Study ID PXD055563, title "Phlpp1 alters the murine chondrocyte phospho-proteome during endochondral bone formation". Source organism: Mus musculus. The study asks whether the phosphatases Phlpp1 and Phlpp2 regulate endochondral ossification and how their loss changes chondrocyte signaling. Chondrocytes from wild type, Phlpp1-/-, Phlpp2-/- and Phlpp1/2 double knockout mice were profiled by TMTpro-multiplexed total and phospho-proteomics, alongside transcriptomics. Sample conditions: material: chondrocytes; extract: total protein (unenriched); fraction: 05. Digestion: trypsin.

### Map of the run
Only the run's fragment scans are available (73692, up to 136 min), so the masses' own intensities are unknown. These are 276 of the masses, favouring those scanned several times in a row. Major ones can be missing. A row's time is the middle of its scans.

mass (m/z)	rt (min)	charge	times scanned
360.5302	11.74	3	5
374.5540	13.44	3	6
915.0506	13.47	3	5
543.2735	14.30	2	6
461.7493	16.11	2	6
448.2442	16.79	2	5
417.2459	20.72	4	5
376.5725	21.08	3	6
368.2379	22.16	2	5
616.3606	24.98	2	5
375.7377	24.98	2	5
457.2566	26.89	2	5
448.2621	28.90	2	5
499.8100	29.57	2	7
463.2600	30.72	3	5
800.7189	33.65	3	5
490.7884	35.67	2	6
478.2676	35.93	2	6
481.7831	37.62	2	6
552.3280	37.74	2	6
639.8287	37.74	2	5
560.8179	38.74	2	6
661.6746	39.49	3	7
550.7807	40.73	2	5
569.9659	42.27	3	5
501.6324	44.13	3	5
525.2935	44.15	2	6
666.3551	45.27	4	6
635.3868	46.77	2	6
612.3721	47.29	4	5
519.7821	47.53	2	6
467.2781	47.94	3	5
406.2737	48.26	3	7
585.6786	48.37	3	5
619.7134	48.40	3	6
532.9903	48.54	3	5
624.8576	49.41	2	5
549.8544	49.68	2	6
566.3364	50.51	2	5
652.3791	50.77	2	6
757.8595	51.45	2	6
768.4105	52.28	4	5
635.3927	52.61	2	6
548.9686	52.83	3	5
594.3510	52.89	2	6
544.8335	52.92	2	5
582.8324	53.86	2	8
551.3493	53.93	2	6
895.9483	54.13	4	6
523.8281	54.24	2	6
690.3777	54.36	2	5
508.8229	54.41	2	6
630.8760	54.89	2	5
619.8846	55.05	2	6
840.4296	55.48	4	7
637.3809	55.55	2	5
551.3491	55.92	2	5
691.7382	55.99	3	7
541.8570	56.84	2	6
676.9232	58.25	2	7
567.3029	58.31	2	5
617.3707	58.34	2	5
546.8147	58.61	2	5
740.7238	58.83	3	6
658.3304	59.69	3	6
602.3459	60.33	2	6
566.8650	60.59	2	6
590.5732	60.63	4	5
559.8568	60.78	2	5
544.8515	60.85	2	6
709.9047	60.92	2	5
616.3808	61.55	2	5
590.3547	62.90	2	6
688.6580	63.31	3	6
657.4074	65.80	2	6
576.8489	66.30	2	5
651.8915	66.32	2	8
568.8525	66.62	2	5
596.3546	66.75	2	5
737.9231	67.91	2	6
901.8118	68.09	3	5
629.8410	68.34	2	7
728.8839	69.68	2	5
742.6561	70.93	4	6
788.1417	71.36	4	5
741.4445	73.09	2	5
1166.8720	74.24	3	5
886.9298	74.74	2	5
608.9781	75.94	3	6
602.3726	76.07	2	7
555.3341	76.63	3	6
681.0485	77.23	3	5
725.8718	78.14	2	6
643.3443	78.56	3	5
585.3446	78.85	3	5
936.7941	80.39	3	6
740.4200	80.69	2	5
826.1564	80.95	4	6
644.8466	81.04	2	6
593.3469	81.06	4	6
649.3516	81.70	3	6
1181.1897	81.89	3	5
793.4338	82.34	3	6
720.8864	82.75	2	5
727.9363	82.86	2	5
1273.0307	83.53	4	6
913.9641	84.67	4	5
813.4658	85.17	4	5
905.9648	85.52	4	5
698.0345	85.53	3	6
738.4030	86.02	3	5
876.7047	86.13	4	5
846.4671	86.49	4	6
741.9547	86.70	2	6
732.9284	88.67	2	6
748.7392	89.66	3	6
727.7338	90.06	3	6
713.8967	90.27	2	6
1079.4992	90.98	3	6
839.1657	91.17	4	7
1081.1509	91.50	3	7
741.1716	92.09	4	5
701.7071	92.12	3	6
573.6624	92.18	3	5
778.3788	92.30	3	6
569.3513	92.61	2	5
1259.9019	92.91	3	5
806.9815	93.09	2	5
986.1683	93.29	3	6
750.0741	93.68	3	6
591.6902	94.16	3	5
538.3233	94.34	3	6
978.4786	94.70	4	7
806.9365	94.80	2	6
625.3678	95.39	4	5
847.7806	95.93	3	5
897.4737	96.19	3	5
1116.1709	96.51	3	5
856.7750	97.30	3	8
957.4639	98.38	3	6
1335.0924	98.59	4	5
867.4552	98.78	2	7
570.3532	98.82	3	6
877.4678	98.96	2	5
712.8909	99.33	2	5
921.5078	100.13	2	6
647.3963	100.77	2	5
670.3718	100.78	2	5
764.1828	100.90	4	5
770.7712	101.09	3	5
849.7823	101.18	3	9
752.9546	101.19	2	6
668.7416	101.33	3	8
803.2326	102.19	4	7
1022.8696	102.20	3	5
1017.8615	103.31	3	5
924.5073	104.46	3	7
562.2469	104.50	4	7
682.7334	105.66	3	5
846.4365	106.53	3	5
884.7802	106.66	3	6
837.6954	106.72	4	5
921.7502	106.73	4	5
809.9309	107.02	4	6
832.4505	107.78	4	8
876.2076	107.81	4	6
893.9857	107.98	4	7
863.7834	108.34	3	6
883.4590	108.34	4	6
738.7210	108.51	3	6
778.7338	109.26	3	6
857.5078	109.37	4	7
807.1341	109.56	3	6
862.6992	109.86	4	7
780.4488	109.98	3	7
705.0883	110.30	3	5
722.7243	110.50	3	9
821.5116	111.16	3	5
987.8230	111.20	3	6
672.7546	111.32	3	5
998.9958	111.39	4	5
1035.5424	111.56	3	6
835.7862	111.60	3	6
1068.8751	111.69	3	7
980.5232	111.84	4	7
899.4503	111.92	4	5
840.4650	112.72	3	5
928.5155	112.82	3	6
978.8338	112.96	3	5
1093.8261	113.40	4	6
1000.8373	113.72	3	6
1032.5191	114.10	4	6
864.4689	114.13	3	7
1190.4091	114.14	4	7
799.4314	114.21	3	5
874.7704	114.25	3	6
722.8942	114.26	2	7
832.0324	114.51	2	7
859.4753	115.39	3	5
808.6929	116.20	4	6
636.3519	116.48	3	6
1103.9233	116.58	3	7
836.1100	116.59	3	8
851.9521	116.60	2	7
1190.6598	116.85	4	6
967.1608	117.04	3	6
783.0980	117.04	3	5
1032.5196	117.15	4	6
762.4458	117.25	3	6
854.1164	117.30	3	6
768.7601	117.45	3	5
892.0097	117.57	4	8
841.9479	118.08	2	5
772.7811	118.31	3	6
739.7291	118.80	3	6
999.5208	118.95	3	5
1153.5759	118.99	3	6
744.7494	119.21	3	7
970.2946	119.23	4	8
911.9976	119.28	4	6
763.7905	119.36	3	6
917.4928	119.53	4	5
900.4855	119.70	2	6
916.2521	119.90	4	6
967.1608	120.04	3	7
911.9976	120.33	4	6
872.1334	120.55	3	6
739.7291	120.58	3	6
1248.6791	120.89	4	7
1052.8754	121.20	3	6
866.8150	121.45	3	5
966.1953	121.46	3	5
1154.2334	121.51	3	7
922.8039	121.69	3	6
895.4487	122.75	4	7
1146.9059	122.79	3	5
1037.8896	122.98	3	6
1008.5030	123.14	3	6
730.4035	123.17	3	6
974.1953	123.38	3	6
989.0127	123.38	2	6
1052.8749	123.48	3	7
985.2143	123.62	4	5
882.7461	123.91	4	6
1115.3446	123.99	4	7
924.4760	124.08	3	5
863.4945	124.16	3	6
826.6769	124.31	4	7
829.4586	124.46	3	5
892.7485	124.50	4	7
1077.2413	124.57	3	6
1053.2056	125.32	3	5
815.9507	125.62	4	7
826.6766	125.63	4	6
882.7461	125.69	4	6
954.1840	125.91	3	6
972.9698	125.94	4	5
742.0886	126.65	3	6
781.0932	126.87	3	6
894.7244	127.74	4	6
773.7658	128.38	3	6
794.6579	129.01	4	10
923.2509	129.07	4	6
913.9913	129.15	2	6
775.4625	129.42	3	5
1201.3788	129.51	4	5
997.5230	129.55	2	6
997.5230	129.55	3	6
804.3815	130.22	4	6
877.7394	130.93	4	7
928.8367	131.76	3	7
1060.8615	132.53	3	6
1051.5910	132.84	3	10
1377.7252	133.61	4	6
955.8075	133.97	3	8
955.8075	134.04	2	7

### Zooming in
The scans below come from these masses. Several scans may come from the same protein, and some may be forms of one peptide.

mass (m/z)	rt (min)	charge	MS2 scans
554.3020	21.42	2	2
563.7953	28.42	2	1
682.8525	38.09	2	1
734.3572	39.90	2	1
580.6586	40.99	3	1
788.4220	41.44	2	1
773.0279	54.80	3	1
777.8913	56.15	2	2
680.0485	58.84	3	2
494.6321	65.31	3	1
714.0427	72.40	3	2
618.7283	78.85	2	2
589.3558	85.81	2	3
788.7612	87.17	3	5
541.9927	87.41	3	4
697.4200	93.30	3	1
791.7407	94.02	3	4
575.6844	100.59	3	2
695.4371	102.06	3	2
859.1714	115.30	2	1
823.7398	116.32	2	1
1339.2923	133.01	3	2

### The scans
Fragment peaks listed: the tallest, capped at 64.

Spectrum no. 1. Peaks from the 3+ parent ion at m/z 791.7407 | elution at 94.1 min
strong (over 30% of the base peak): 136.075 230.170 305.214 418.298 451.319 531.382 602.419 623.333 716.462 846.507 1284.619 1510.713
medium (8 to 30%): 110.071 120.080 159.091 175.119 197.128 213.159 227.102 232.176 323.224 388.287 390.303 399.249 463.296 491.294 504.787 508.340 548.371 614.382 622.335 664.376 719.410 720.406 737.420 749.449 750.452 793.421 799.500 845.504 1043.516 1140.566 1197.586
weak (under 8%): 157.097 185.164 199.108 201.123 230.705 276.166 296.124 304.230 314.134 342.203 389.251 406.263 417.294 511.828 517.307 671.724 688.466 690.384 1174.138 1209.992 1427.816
Explained peaks: y1 +R (175.119); y2 +T (276.166); y3 +L (389.251); y4 +Q (517.307); y5 +F (664.376); y6 +E (793.421); y8 +SY (1043.516); y9 +P (1140.566); y10 +G (1197.586); y11 +S (1284.619); y13 +PE (1510.713); b1 +(tmtpro)-L (418.298); b2 +I (531.382); b3 +A (602.419); b4 +N (716.462); b5-64 (799.500); a1 (390.303); a4 (688.466); int. PE-28 (199.108); int. PE (227.102); int. PES-18 (296.124); int. PES (314.134); Imm-F (120.080); Imm-Y (136.075); intact tag (305.214)
Ranked matches:
* (tmtpro)-LIANM(ox)PESGPSYEFQLTR: 0.99

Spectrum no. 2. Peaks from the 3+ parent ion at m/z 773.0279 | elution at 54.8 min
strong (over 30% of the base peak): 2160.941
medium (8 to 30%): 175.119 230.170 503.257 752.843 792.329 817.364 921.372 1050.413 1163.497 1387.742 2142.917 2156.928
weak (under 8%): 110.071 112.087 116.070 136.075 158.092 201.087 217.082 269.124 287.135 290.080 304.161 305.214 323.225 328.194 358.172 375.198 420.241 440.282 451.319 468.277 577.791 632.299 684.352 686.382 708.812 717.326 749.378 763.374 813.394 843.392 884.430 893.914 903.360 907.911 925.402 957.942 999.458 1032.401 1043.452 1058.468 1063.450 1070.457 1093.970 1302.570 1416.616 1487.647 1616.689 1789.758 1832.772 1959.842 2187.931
Explained peaks: y1 +R (175.119); y2 +E (304.161); y3 +A (375.198); y4 +Q (503.257); y5 +E (632.299); y6 +C(cam) (792.329); y7 +E (921.372); y8 +E (1050.413); y9 +I (1163.497); y11(2+) +NR (717.326); y12(2+) +A (752.843); y13(2+) +E (817.364); y15(2+) +SE (925.402); b1 +(tmtpro)-Y (468.277); b3 +SE (684.352); b4 +E (813.394); b5 +A (884.430); b7(2+) +NR (577.791); b10(2+) +IEE (763.374); b11(2+) +C(cam) (843.392); b12(2+) +E (907.911); y1-17 (158.092); y2-17 (287.135); y3-17 (358.172); y7-18 (903.360); y8-18 (1032.401); y10-17 (1302.570); y11-17 (1416.616); y11-17(2+) (708.812); y12-17 (1487.647); y13-17 (1616.689); y15-17 (1832.772); a1 (440.282); int. EA (201.087); int. SE (217.082); int. EC(cam) (290.080); Imm-R-17 (112.087); Imm-Y (136.075); intact tag (305.214)
Ranked matches:
* (tmtpro)-YSEEANRIEEC(cam)EQAER: 0.99

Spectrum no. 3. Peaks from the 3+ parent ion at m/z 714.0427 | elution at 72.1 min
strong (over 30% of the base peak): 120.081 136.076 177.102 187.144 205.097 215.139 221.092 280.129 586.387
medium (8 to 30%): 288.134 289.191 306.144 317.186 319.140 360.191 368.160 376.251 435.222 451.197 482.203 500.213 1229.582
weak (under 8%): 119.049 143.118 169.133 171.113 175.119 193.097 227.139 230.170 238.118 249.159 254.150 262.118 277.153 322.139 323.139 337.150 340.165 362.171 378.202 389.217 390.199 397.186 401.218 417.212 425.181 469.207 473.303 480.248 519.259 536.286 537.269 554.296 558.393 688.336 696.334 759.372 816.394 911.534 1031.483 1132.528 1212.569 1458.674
Explained peaks: y1 +R (175.119); y6 (688.336); y7 +A (759.372); y8 +G (816.394); y10 +SQ (1031.483); y11 +T (1132.528); y12 +P (1229.582); b1 +(tmtpro)-A (376.251); b2 +P (473.303); b3 +L (586.387); b6 +PPM (911.534); a3 (558.393)
Ranked matches:
* (tmtpro)-APLPPMPTSQGAAQGQER: 0.90

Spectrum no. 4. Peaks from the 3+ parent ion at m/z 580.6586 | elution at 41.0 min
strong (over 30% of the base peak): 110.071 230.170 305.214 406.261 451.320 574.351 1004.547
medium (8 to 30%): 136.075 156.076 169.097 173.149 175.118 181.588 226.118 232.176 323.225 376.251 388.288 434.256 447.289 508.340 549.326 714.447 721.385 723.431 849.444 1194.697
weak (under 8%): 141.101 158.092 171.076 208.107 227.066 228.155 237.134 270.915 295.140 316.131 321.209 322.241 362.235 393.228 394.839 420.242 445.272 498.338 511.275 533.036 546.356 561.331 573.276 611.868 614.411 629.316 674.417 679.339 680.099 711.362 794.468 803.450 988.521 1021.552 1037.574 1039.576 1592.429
Explained peaks: y1 +K(tmtpro) (451.320); y2 +G (508.340); y5 +GSA (723.431); y6 +A (794.468); b1 +(tmtpro)-T (406.261); b3 +PA (574.351); b4 +M(ox) (721.385); b5 +Q (849.444); a3 (546.356); int. PAG (226.118); int. PAM(ox) (316.131); intact tag (305.214)
Ranked matches:
* (tmtpro)-TPAM(ox)QPAGSAGK(tmtpro): 0.99

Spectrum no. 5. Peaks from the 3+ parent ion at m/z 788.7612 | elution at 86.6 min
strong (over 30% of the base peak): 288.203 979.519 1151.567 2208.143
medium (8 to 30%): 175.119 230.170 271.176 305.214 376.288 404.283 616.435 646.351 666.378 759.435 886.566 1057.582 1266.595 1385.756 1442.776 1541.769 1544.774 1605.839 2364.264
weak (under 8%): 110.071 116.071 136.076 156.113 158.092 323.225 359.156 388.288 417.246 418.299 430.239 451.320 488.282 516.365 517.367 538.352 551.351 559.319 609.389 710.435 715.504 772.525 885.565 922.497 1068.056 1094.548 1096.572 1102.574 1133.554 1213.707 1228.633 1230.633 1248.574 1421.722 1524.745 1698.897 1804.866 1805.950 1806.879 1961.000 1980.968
Explained peaks: y1 +R (175.119); y2 +L (288.203); y3 +E (417.246); y4 +A (488.282); y5 +A (559.319); y6 +S (646.351); y7 +I (759.435); y8 +Y (922.497); y9 +G (979.519); y10 +N(deam) (1094.548); y11 +G (1151.567); y12 +D (1266.595); y13 +K(tmtpro) (1698.897); y15 +FD (1961.000); b1 +(tmtpro)-V (404.283); b2 +F (551.351); b3 +D (666.378); b5 +K(tmtpro)D (1213.707); b7 +GN(deam) (1385.756); b8 +G (1442.776); b9 +Y (1605.839); b11 +IS (1805.950); y1-17 (158.092); y2-17 (271.176); y11-18 (1133.554); y12-18 (1248.574); a1 (376.288); parent (2364.264); int. SAAE (359.156); Imm-Y (136.076); intact tag (305.214)
Ranked matches:
* (tmtpro)-VFDK(tmtpro)DGN(deam)GYISAAELR: 0.99

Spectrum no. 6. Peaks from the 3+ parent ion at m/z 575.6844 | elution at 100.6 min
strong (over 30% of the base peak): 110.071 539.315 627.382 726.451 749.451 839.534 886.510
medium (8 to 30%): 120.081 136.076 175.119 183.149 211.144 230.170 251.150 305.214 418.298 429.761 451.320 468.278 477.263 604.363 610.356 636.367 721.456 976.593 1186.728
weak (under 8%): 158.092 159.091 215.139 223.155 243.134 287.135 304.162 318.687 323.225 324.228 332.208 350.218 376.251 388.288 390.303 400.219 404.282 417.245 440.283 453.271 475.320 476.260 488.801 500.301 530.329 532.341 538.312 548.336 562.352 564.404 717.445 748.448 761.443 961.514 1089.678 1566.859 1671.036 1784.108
Explained peaks: y1 +R (175.119); y2 +E (304.162); y3 +I (417.245); y4 +L (530.329); y5 +P (627.382); y6 +V (726.451); y7 +L (839.534); y8 +H (976.593); y8(2+) (488.801); y9 +L (1089.678); y10 +P (1186.728); b1 +(tmtpro)-Y (468.278); b2 +A (539.315); b3 +P (636.367); b4 +L (749.451); b5 +H (886.510); b6(2+) +L (500.301); y1-17 (158.092); y2-17 (287.135); y3-17 (400.219); y5-17 (610.356); a1 (440.283); a4 (721.456); int. PL-28 (183.149); int. PL (211.144); int. IE-28 (215.139); int. LH-28 (223.155); int. IE (243.134); int. LH (251.150); int. PLI (324.228); int. HLV (350.218); int. PLIE (453.271); Imm-H (110.071); Imm-Y (136.076); intact tag (305.214)
Ranked matches:
* (tmtpro)-YAPLHLVPLIER: 0.99

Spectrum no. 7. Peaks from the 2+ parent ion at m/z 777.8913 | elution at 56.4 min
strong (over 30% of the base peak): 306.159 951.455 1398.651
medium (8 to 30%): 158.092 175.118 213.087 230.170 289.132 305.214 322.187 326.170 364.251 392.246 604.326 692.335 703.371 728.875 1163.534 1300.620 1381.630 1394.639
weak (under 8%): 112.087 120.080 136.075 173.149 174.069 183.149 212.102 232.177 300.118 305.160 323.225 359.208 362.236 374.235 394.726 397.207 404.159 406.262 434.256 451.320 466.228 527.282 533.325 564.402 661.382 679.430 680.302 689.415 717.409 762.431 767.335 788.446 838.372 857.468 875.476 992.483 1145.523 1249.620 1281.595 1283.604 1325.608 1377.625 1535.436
Explained peaks: y1 +R (175.118); y2 +M (306.159); y6 (680.302); y7 +S (767.335); y8 +A (838.372); y9 +I (951.455); y11 +PD (1163.534); b1 +(tmtpro)-S (392.246); b3 +PD (604.326); b4 +I (717.409); b5 +A (788.446); b6 +S (875.476); b10 (1249.620); y1-17 (158.092); y2-17 (289.132); y3-17 (404.159); y11-18 (1145.523); b6-18 (857.468); a1 (364.251); a4 (689.415); int. PD (213.087); int. PDI (326.170); int. PDIA (397.207); Imm-R-17 (112.087); intact tag (305.214)
Ranked matches:
* (tmtpro)-SPDIASASTDMR: 0.99

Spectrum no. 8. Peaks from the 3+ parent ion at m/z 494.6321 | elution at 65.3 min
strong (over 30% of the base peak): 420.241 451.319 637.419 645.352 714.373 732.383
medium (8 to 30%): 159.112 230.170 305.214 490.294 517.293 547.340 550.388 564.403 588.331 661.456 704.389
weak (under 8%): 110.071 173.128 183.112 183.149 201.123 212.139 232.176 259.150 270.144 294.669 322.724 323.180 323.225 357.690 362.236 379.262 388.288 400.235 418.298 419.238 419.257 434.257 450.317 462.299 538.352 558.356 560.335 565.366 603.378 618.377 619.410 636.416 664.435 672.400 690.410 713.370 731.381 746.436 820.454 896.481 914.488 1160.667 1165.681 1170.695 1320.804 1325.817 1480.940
Explained peaks: y1 +K(tmtpro) (451.319); y2 +V (550.388); y3 +S (637.419); b1 +(tmtpro)-D (420.241); b2 +P (517.293); b3 +A (588.331); b4 +G (645.352); b5 +S (732.383); y3-18 (619.410); b5-18 (714.373); b7-18 (914.488); a3 (560.335); a5 (704.389); int. SI-28 (173.128); int. SI-18 (183.112); int. SI (201.123); intact tag (305.214)
Ranked matches:
* (tmtpro)-DPAGSISVK(tmtpro): 0.99

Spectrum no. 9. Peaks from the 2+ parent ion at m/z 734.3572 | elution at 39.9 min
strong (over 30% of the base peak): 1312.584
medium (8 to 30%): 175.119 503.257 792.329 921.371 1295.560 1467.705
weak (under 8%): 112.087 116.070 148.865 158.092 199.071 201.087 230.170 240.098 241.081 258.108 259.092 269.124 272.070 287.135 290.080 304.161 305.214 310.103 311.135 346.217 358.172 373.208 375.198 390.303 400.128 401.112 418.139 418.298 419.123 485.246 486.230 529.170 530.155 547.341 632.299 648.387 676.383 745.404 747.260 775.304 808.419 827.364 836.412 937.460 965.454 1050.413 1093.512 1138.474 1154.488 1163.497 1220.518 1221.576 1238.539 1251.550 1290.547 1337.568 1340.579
Against scan 2, the neutral mass is about 849.36 Da lighter. Shared peaks include that scan's y1, y2, y3, y4, y5, y6, y7 and y8.
Explained peaks: y1 +R (175.119); y2 +E (304.161); y3 +A (375.198); y4 +Q (503.257); y5 +E (632.299); y6 +C(cam) (792.329); y7 +E (921.371); y8 +E (1050.413); b1 +(tmtpro)-I (418.298); b2 +E (547.341); b3 +E (676.383); b4 +C(cam) (836.412); b5 +E (965.454); b6 +Q (1093.512); y1-17 (158.092); y2-17 (287.135); y3-17 (358.172); y4-18 (485.246); y4-17 (486.230); y6-17 (775.304); a1 (390.303); a3 (648.387); a4 (808.419); a5 (937.460); parent (1467.705); int. C(cam)EQ-18 (400.128); int. EEC(cam)-18 (401.112); int. C(cam)EQ (418.139); int. EEC(cam) (419.123); Imm-R-17 (112.087); intact tag (305.214)
Ranked matches:
* (tmtpro)-IEEC(cam)EQAER: 0.99

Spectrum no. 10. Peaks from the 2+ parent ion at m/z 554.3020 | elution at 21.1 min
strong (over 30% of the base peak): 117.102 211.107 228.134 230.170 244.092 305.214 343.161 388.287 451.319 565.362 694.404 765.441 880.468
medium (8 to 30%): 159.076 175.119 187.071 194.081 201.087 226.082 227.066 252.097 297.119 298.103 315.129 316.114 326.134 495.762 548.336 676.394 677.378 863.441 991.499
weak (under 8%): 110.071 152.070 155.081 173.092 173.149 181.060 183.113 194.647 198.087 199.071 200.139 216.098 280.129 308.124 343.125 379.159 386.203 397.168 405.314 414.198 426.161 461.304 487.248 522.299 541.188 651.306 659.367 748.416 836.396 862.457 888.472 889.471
Explained peaks: y1 +K(tmtpro) (451.319); y2 +N (565.362); y3 +E (694.404); y4 +A (765.441); y5 +D (880.468); b2 +VQ (228.134); b3 +D (343.161); b4 +A (414.198); y2-17 (548.336); y3-18 (676.394); y3-17 (677.378); y4-17 (748.416); y5-18 (862.457); y5-17 (863.441); y6-17 (991.499); y6-18(2+) (495.762); b2-17 (211.107); b3-17 (326.134); b4-17 (397.168); a2 (200.139); a4 (386.203); int. DA-28 (159.076); int. AE-28 (173.092); int. DA (187.071); int. AE (201.087); int. QD-28 (216.098); int. QD (244.092); int. DAE-18 (298.103); int. QDA (315.129); int. DAE (316.114); intact tag (305.214)
Ranked matches:
* VQDAENK(tmtpro): 0.99

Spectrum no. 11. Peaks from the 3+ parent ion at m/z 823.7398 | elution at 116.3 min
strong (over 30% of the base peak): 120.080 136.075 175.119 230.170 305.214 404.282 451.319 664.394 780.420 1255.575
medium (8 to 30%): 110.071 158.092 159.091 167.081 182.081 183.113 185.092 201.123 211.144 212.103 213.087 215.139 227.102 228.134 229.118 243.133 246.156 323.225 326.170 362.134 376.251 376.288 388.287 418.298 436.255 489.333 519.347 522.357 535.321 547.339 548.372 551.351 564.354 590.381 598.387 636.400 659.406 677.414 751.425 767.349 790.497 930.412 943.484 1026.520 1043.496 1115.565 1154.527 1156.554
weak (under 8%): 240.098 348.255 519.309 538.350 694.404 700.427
Explained peaks: y1 +R (175.119); y6 (767.349); y7 +Y (930.412); y8 +L (1043.496); y10 +PD (1255.575); b1 +(tmtpro)-V (404.282); b2 +F (551.351); b4 +ND (780.420); b5 +Y (943.484); b7 +TA (1115.565); y1-17 (158.092); b6-18 (1026.520); a1 (376.288); int. PDL (326.170); Imm-F (120.080); Imm-Y (136.075); intact tag (305.214)
Ranked matches:
* (tmtpro)-VFNDYTAVPDLYFENAMR: 0.99

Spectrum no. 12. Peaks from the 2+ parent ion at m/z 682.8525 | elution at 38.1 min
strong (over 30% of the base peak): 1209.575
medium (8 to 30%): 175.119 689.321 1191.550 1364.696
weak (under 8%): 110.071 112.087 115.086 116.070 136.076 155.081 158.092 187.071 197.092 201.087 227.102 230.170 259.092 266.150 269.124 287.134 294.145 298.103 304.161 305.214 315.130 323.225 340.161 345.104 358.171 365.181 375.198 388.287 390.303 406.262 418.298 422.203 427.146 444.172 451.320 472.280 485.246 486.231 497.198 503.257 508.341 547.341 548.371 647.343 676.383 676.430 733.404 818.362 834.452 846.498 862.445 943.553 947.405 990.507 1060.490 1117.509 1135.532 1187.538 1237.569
Explained peaks: y1 +R (175.119); y2 +E (304.161); y3 +A (375.198); y4 +Q (503.257); y6 +GE (689.321); y7 +E (818.362); y8 +E (947.405); b1 +(tmtpro)-I (418.298); b2 +E (547.341); b3 +E (676.383); b4 +G (733.404); b5 +E (862.445); b6 +Q (990.507); y1-17 (158.092); y2-17 (287.134); y3-17 (358.171); y4-18 (485.246); y4-17 (486.231); a1 (390.303); a5 (834.452); parent (1364.696); int. GEQ (315.130); int. EGEQ (444.172); Imm-R-17 (112.087); intact tag (305.214)
Ranked matches:
* (tmtpro)-IEEGEQAER: 0.99

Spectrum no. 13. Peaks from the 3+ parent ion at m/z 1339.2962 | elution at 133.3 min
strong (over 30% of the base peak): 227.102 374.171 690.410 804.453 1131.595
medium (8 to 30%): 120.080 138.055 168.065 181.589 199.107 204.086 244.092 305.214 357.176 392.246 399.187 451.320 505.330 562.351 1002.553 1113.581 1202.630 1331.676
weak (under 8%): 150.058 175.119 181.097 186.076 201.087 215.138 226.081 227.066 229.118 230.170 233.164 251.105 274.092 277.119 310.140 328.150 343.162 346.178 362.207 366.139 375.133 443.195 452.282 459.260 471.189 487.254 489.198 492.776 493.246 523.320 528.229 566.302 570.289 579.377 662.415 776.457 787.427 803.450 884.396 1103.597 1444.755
Explained peaks: y1 +M (150.058); y2 +T (251.105); b1 +(tmtpro)-S (392.246); b2 +L (505.330); b3 +G (562.351); b4 +Q (690.410); b5 +N (804.453); b7 +PT (1002.553); b8 +E (1131.595); b9 +A (1202.630); b10 +E (1331.676); b11 +L (1444.755); y3-18 (346.178); y4-18 (493.246); b5-17 (787.427); b8-18 (1113.581); a4 (662.415); a5 (776.457); a8 (1103.597); int. PT-18 (181.097); int. PT (199.107); int. EA (201.087); int. TI (215.138); int. PE (227.102); int. EV (229.118); int. QD (244.092); int. EF (277.119); int. PTE-18 (310.140); int. PTE (328.150); int. NEV (343.162); int. LQD (357.176); int. FLT (362.207); int. FPE (374.171); int. QDM (375.133); int. PTEA (399.187); int. PEFL (487.254); int. DFPE (489.198); int. PTEAE (528.229); Imm-F (120.080); intact tag (305.214)
Ranked matches:
* (tmtpro)-SLGQNPTEAELQDMINEVDADGNGTIDFPEFLTM: 0.90

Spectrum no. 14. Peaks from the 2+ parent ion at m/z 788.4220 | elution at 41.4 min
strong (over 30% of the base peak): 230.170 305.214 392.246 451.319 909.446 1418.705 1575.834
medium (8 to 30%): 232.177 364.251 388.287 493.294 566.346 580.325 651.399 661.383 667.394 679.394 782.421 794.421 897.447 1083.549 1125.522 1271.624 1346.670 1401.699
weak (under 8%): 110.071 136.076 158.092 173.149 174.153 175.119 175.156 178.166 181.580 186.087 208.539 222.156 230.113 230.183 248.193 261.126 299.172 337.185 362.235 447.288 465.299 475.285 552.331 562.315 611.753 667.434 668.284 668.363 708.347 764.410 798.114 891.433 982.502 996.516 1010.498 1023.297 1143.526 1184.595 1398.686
Explained peaks: y1 +K(tmtpro) (451.319); y2 +D (566.346); y3 +T (667.394); y4 +D (782.421); y5 +D (897.447); y6 +V (996.516); y7 +S (1083.549); y8 +T (1184.595); b1 +(tmtpro)-S (392.246); b2 +T (493.294); b3 +S (580.325); b4 +V (679.394); b5 +D (794.421); b6 +D (909.446); b7 +T (1010.498); b8 +D (1125.522); y4-18 (764.410); b2-18 (475.285); b3-18 (562.315); b4-18 (661.383); b6-18 (891.433); a1 (364.251); a2 (465.299); a3 (552.331); a4 (651.399); a7 (982.502); parent (1575.834); intact tag (305.214)
Ranked matches:
* (tmtpro)-STSVDDTDK(tmtpro): 0.99

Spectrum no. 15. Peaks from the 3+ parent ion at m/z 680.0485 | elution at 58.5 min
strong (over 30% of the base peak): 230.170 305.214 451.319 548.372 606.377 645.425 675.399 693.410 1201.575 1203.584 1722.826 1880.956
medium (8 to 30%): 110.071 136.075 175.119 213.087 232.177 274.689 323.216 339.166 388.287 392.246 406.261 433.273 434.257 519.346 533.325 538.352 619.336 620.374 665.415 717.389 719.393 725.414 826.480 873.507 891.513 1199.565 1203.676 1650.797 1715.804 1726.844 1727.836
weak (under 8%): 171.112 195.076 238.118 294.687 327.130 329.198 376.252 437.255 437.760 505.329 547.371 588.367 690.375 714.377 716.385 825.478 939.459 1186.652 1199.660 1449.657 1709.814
Explained peaks: y1 +K(tmtpro) (451.319); y2 +P (548.372); y2(2+) (274.689); y3 +P (645.425); y3(2+) (323.216); b1 +(tmtpro)-T (406.261); b2 +L (519.346); b3 +S (606.377); b4 +S (693.410); b6 +PT (891.513); b3-18 (588.367); b4-18 (675.399); b6-18 (873.507); a4 (665.415); intact tag (305.214)
Ranked matches:
* (tmtpro)-TLSSPTGTETNPPK(tmtpro): 0.99

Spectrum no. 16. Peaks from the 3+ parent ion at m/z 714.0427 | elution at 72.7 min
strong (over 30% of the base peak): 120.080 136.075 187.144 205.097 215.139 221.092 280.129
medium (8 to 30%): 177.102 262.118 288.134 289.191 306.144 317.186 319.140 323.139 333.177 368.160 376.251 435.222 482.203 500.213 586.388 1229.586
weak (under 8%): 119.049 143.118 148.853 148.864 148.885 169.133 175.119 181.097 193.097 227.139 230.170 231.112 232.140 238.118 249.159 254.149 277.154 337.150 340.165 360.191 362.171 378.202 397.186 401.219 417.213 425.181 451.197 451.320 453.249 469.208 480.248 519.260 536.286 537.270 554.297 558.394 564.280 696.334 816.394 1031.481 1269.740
The same precursor as scan 3. Recurring here: that scan's b1, b3, y1, y8, y10 and y12.
Explained peaks: y1 +R (175.119); y8 (816.394); y10 +SQ (1031.481); y12 +PT (1229.586); b1 +(tmtpro)-A (376.251); b3 +PL (586.388); a3 (558.394)
Ranked matches:
* (tmtpro)-APLPPMPTSQGAAQGQER: 0.90

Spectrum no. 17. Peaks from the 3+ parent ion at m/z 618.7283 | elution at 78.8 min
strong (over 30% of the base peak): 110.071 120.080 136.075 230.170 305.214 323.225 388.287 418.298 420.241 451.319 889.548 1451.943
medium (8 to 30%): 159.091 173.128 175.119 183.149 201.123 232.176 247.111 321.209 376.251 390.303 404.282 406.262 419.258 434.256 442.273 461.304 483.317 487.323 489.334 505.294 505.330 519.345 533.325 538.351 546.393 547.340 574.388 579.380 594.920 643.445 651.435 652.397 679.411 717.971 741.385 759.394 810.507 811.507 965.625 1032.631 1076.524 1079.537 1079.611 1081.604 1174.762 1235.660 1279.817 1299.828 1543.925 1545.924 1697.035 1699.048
Explained peaks: nothing assigned
Ranked matches: not identified

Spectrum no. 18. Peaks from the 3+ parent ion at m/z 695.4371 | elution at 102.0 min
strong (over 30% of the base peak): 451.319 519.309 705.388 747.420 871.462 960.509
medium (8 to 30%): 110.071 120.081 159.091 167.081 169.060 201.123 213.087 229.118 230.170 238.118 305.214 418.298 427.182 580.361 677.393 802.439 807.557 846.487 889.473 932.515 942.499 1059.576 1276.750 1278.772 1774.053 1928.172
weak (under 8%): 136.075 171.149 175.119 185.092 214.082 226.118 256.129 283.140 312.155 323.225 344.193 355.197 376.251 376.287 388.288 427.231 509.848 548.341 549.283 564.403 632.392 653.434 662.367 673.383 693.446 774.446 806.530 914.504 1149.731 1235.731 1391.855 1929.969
Explained peaks: y1 +K(tmtpro) (451.319); y2 +E (580.361); y3 +I (693.446); y4 +L (806.530); y8 (1276.750); b1 +(tmtpro)-A (376.251); b4(2+) +K(tmtpro)PL (509.848); b5 +M (1149.731); b6 +E (1278.772); b7 +L (1391.855); intact tag (305.214)
Ranked matches:
* (tmtpro)-AK(tmtpro)PLMELIEK(tmtpro): 0.90

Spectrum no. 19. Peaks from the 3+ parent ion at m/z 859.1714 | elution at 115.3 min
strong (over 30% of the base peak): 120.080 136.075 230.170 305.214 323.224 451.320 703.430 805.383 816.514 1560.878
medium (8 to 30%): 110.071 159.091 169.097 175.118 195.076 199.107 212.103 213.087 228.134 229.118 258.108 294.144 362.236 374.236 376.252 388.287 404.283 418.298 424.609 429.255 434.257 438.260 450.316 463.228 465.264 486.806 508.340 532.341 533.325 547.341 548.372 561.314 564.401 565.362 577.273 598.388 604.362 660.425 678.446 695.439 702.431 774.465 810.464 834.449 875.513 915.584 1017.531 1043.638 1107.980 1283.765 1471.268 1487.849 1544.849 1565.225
Explained peaks: y1 +K(tmtpro) (451.320); y2 +N (565.362); y3 +I (678.446); b1 +(tmtpro)-A (376.252); b3 +DL (604.362); b4 +V (703.430); b5 +I (816.514); b6 +V (915.584); b8 +GA (1043.638); int. VGA (228.134); int. GAE (258.108); intact tag (305.214)
Ranked matches:
* (tmtpro)-ADLVIVGAEGVVENGGIINK(tmtpro): 0.90
Likely interfering peptide: (tmtpro)-EIINTYTEAVQTVDPFK(tmtpro) (3+, m/z 859.48): b2 (547.341); y2 (598.388); b3 (660.425); y3 (695.439); b4 (774.465); y4 (810.464); b5 (875.513)

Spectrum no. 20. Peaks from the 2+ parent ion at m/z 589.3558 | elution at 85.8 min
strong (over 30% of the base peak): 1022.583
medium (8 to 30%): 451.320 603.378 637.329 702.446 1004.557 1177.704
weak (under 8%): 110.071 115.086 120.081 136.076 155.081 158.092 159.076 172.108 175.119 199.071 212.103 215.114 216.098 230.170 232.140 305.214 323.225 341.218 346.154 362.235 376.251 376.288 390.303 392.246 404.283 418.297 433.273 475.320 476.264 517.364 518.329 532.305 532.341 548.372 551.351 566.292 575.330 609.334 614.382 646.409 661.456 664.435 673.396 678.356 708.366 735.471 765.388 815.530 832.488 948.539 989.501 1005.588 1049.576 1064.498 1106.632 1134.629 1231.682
Explained peaks: y1 +R (175.119); y2 +G (232.140); y4 +LM (476.264); y5 +V (575.330); b1 +(tmtpro)-G (362.235); b2 +L (475.320); b3 +Q (603.378); b4 +V (702.446); b5 +L (815.530); y1-17 (158.092); y2-17 (215.114); y3-17 (346.154); parent (1177.704); intact tag (305.214)
Ranked matches:
* (tmtpro)-GLQVLMGR: 0.90

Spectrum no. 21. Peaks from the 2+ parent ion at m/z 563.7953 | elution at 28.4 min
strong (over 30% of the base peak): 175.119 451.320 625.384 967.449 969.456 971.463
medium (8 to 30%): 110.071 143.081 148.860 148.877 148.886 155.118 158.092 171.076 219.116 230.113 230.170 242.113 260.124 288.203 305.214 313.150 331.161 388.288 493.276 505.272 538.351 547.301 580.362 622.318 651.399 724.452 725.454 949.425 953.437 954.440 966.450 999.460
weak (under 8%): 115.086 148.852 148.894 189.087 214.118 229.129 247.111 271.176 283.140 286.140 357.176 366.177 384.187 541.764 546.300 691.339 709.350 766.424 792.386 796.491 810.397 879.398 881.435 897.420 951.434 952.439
Explained peaks: y1 +R (175.119); y5 (505.272); b2 +(tmtpro)-GM (493.276); b3 +E (622.318); b4 +S (709.350); b5 +T (810.397); b6 +A (881.435); y1-17 (158.092); y2-17 (229.129); b4-18 (691.339); b5-18 (792.386); intact tag (305.214)
Ranked matches:
* (tmtpro)-GMESTAAR: 0.90

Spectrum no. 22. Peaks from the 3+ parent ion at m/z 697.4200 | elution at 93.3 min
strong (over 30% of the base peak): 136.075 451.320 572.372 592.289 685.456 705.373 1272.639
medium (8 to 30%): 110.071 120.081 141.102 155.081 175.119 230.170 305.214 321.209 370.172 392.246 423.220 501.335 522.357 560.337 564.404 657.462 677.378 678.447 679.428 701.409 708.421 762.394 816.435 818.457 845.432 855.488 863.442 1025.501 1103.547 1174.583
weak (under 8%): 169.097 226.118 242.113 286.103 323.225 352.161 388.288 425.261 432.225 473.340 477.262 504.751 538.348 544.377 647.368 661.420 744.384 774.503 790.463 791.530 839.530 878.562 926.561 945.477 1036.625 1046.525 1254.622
Explained peaks: y1 +K(tmtpro) (451.320); y2 +L (564.404); y3 +N (678.447); y4 +L (791.530); y5 +S (878.562); y7 +GT (1036.625); b2 +(tmtpro)-PV (501.335); b3 +A (572.372); b4 +L (685.456); b6 +PG (839.530); b7 +S (926.561); y3-17 (661.420); y4-17 (774.503); a2 (473.340); a3 (544.377); a4 (657.462); int. PGS (242.113); int. PGSQ (370.172); intact tag (305.214)
Ranked matches:
* (tmtpro)-PVALPGSQGTSLNLK(tmtpro): 0.99

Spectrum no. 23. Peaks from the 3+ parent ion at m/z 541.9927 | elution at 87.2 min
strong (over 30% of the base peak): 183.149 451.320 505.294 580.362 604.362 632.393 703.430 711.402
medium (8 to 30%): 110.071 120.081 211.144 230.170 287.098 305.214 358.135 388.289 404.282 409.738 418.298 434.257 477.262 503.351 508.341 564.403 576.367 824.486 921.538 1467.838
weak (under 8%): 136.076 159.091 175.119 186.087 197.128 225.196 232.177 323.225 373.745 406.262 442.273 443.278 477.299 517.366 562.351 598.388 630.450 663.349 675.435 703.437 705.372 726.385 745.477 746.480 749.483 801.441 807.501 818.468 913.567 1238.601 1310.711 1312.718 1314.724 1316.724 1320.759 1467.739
Explained peaks: y1 +K(tmtpro) (451.320); y2 +E (580.362); y3 +M (711.402); y4 +I (824.486); y5 +P (921.538); b1 +(tmtpro)-E (434.257); b2 +A (505.294); b3 +V (604.362); b4 +V (703.430); b6 +PI (913.567); y2-18 (562.351); a1 (406.262); a2 (477.299); a3 (576.367); a4 (675.435); int. PI-28 (183.149); int. VP (197.128); int. PI (211.144); intact tag (305.214)
Ranked matches:
* (tmtpro)-EAVVPIMEK(tmtpro): 0.99

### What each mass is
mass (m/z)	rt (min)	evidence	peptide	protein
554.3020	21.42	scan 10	VQDAENK(tmtpro)	Ero1a
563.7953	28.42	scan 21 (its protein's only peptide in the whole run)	(tmtpro)-GMESTAAR	Kif4 (rests on one peptide)
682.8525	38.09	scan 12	(tmtpro)-IEEGEQAER	a variant or close relative of Ero1a
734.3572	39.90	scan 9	(tmtpro)-IEEC(cam)EQAER	Ero1a
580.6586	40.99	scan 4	(tmtpro)-TPAM(ox)QPAGSAGK(tmtpro)	Cobll1
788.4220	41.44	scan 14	(tmtpro)-STSVDDTDK(tmtpro)	Cobll1
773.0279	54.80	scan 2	(tmtpro)-YSEEANRIEEC(cam)EQAER	Ero1a
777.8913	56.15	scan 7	(tmtpro)-SPDIASASTDMR	Cobll1
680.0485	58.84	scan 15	(tmtpro)-TLSSPTGTETNPPK(tmtpro)	Cobll1
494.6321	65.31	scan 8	(tmtpro)-DPAGSISVK(tmtpro)	Cobll1
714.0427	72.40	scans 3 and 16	(tmtpro)-APLPPMPTSQGAAQGQER	Cobll1
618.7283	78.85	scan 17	unknown	-
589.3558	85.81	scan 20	(tmtpro)-GLQVLMGR	Cyfip1 (or a close relative)
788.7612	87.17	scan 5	(tmtpro)-VFDK(tmtpro)DGN(deam)GYISAAELR	Calm1
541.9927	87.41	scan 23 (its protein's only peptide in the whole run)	(tmtpro)-EAVVPIMEK(tmtpro)	Ppt2 (rests on one peptide)
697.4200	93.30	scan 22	(tmtpro)-PVALPGSQGTSLNLK(tmtpro)	Cobll1
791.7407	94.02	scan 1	(tmtpro)-LIANM(ox)PESGPSYEFQLTR	Ero1a
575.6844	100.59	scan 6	(tmtpro)-YAPLHLVPLIER	Cyfip1 (or a close relative)
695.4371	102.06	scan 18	(tmtpro)-AK(tmtpro)PLMELIEK(tmtpro)	Ece1
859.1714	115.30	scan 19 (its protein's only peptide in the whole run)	(tmtpro)-ADLVIVGAEGVVENGGIINK(tmtpro)	Eif2b1 (rests on one peptide)
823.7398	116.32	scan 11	(tmtpro)-VFNDYTAVPDLYFENAMR	Ece1
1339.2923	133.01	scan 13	(tmtpro)-SLGQNPTEAELQDMINEVDADGNGTIDFPEFLTM	Calm1

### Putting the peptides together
- Scans 1, 2, 9, 10 and 12: 5 peptides of ERO1-like protein alpha (Ero1a, Q8R180) or of its close relatives.
- Scans 3, 4, 7, 8, 14, 15, 16 and 22: 7 peptides of Cordon-bleu protein-like 1 (Cobll1, Q3UMF0). These scans cover residues 16-27, 339-356, 364-372, 512-532, 894-907 and 1100-1114 of its 1273 residues.
- Scans 5 and 13: 2 peptides of Calmodulin-1 (Calm1, P0DP26). These scans cover residues 39-72 and 92-107 of its 149 residues.
- Scans 6 and 20: 2 peptides of Cytoplasmic FMR1-interacting protein 1 (Cyfip1, Q7TMB8). These scans cover residues 460-467 and 1054-1065 of its 1253 residues. Each could also come from a close relative.
- Scans 11 and 18: 2 peptides of Endothelin-converting enzyme 1 (Ece1, Q4PZA2). These scans cover residues 195-204 and 518-535 of its 769 residues.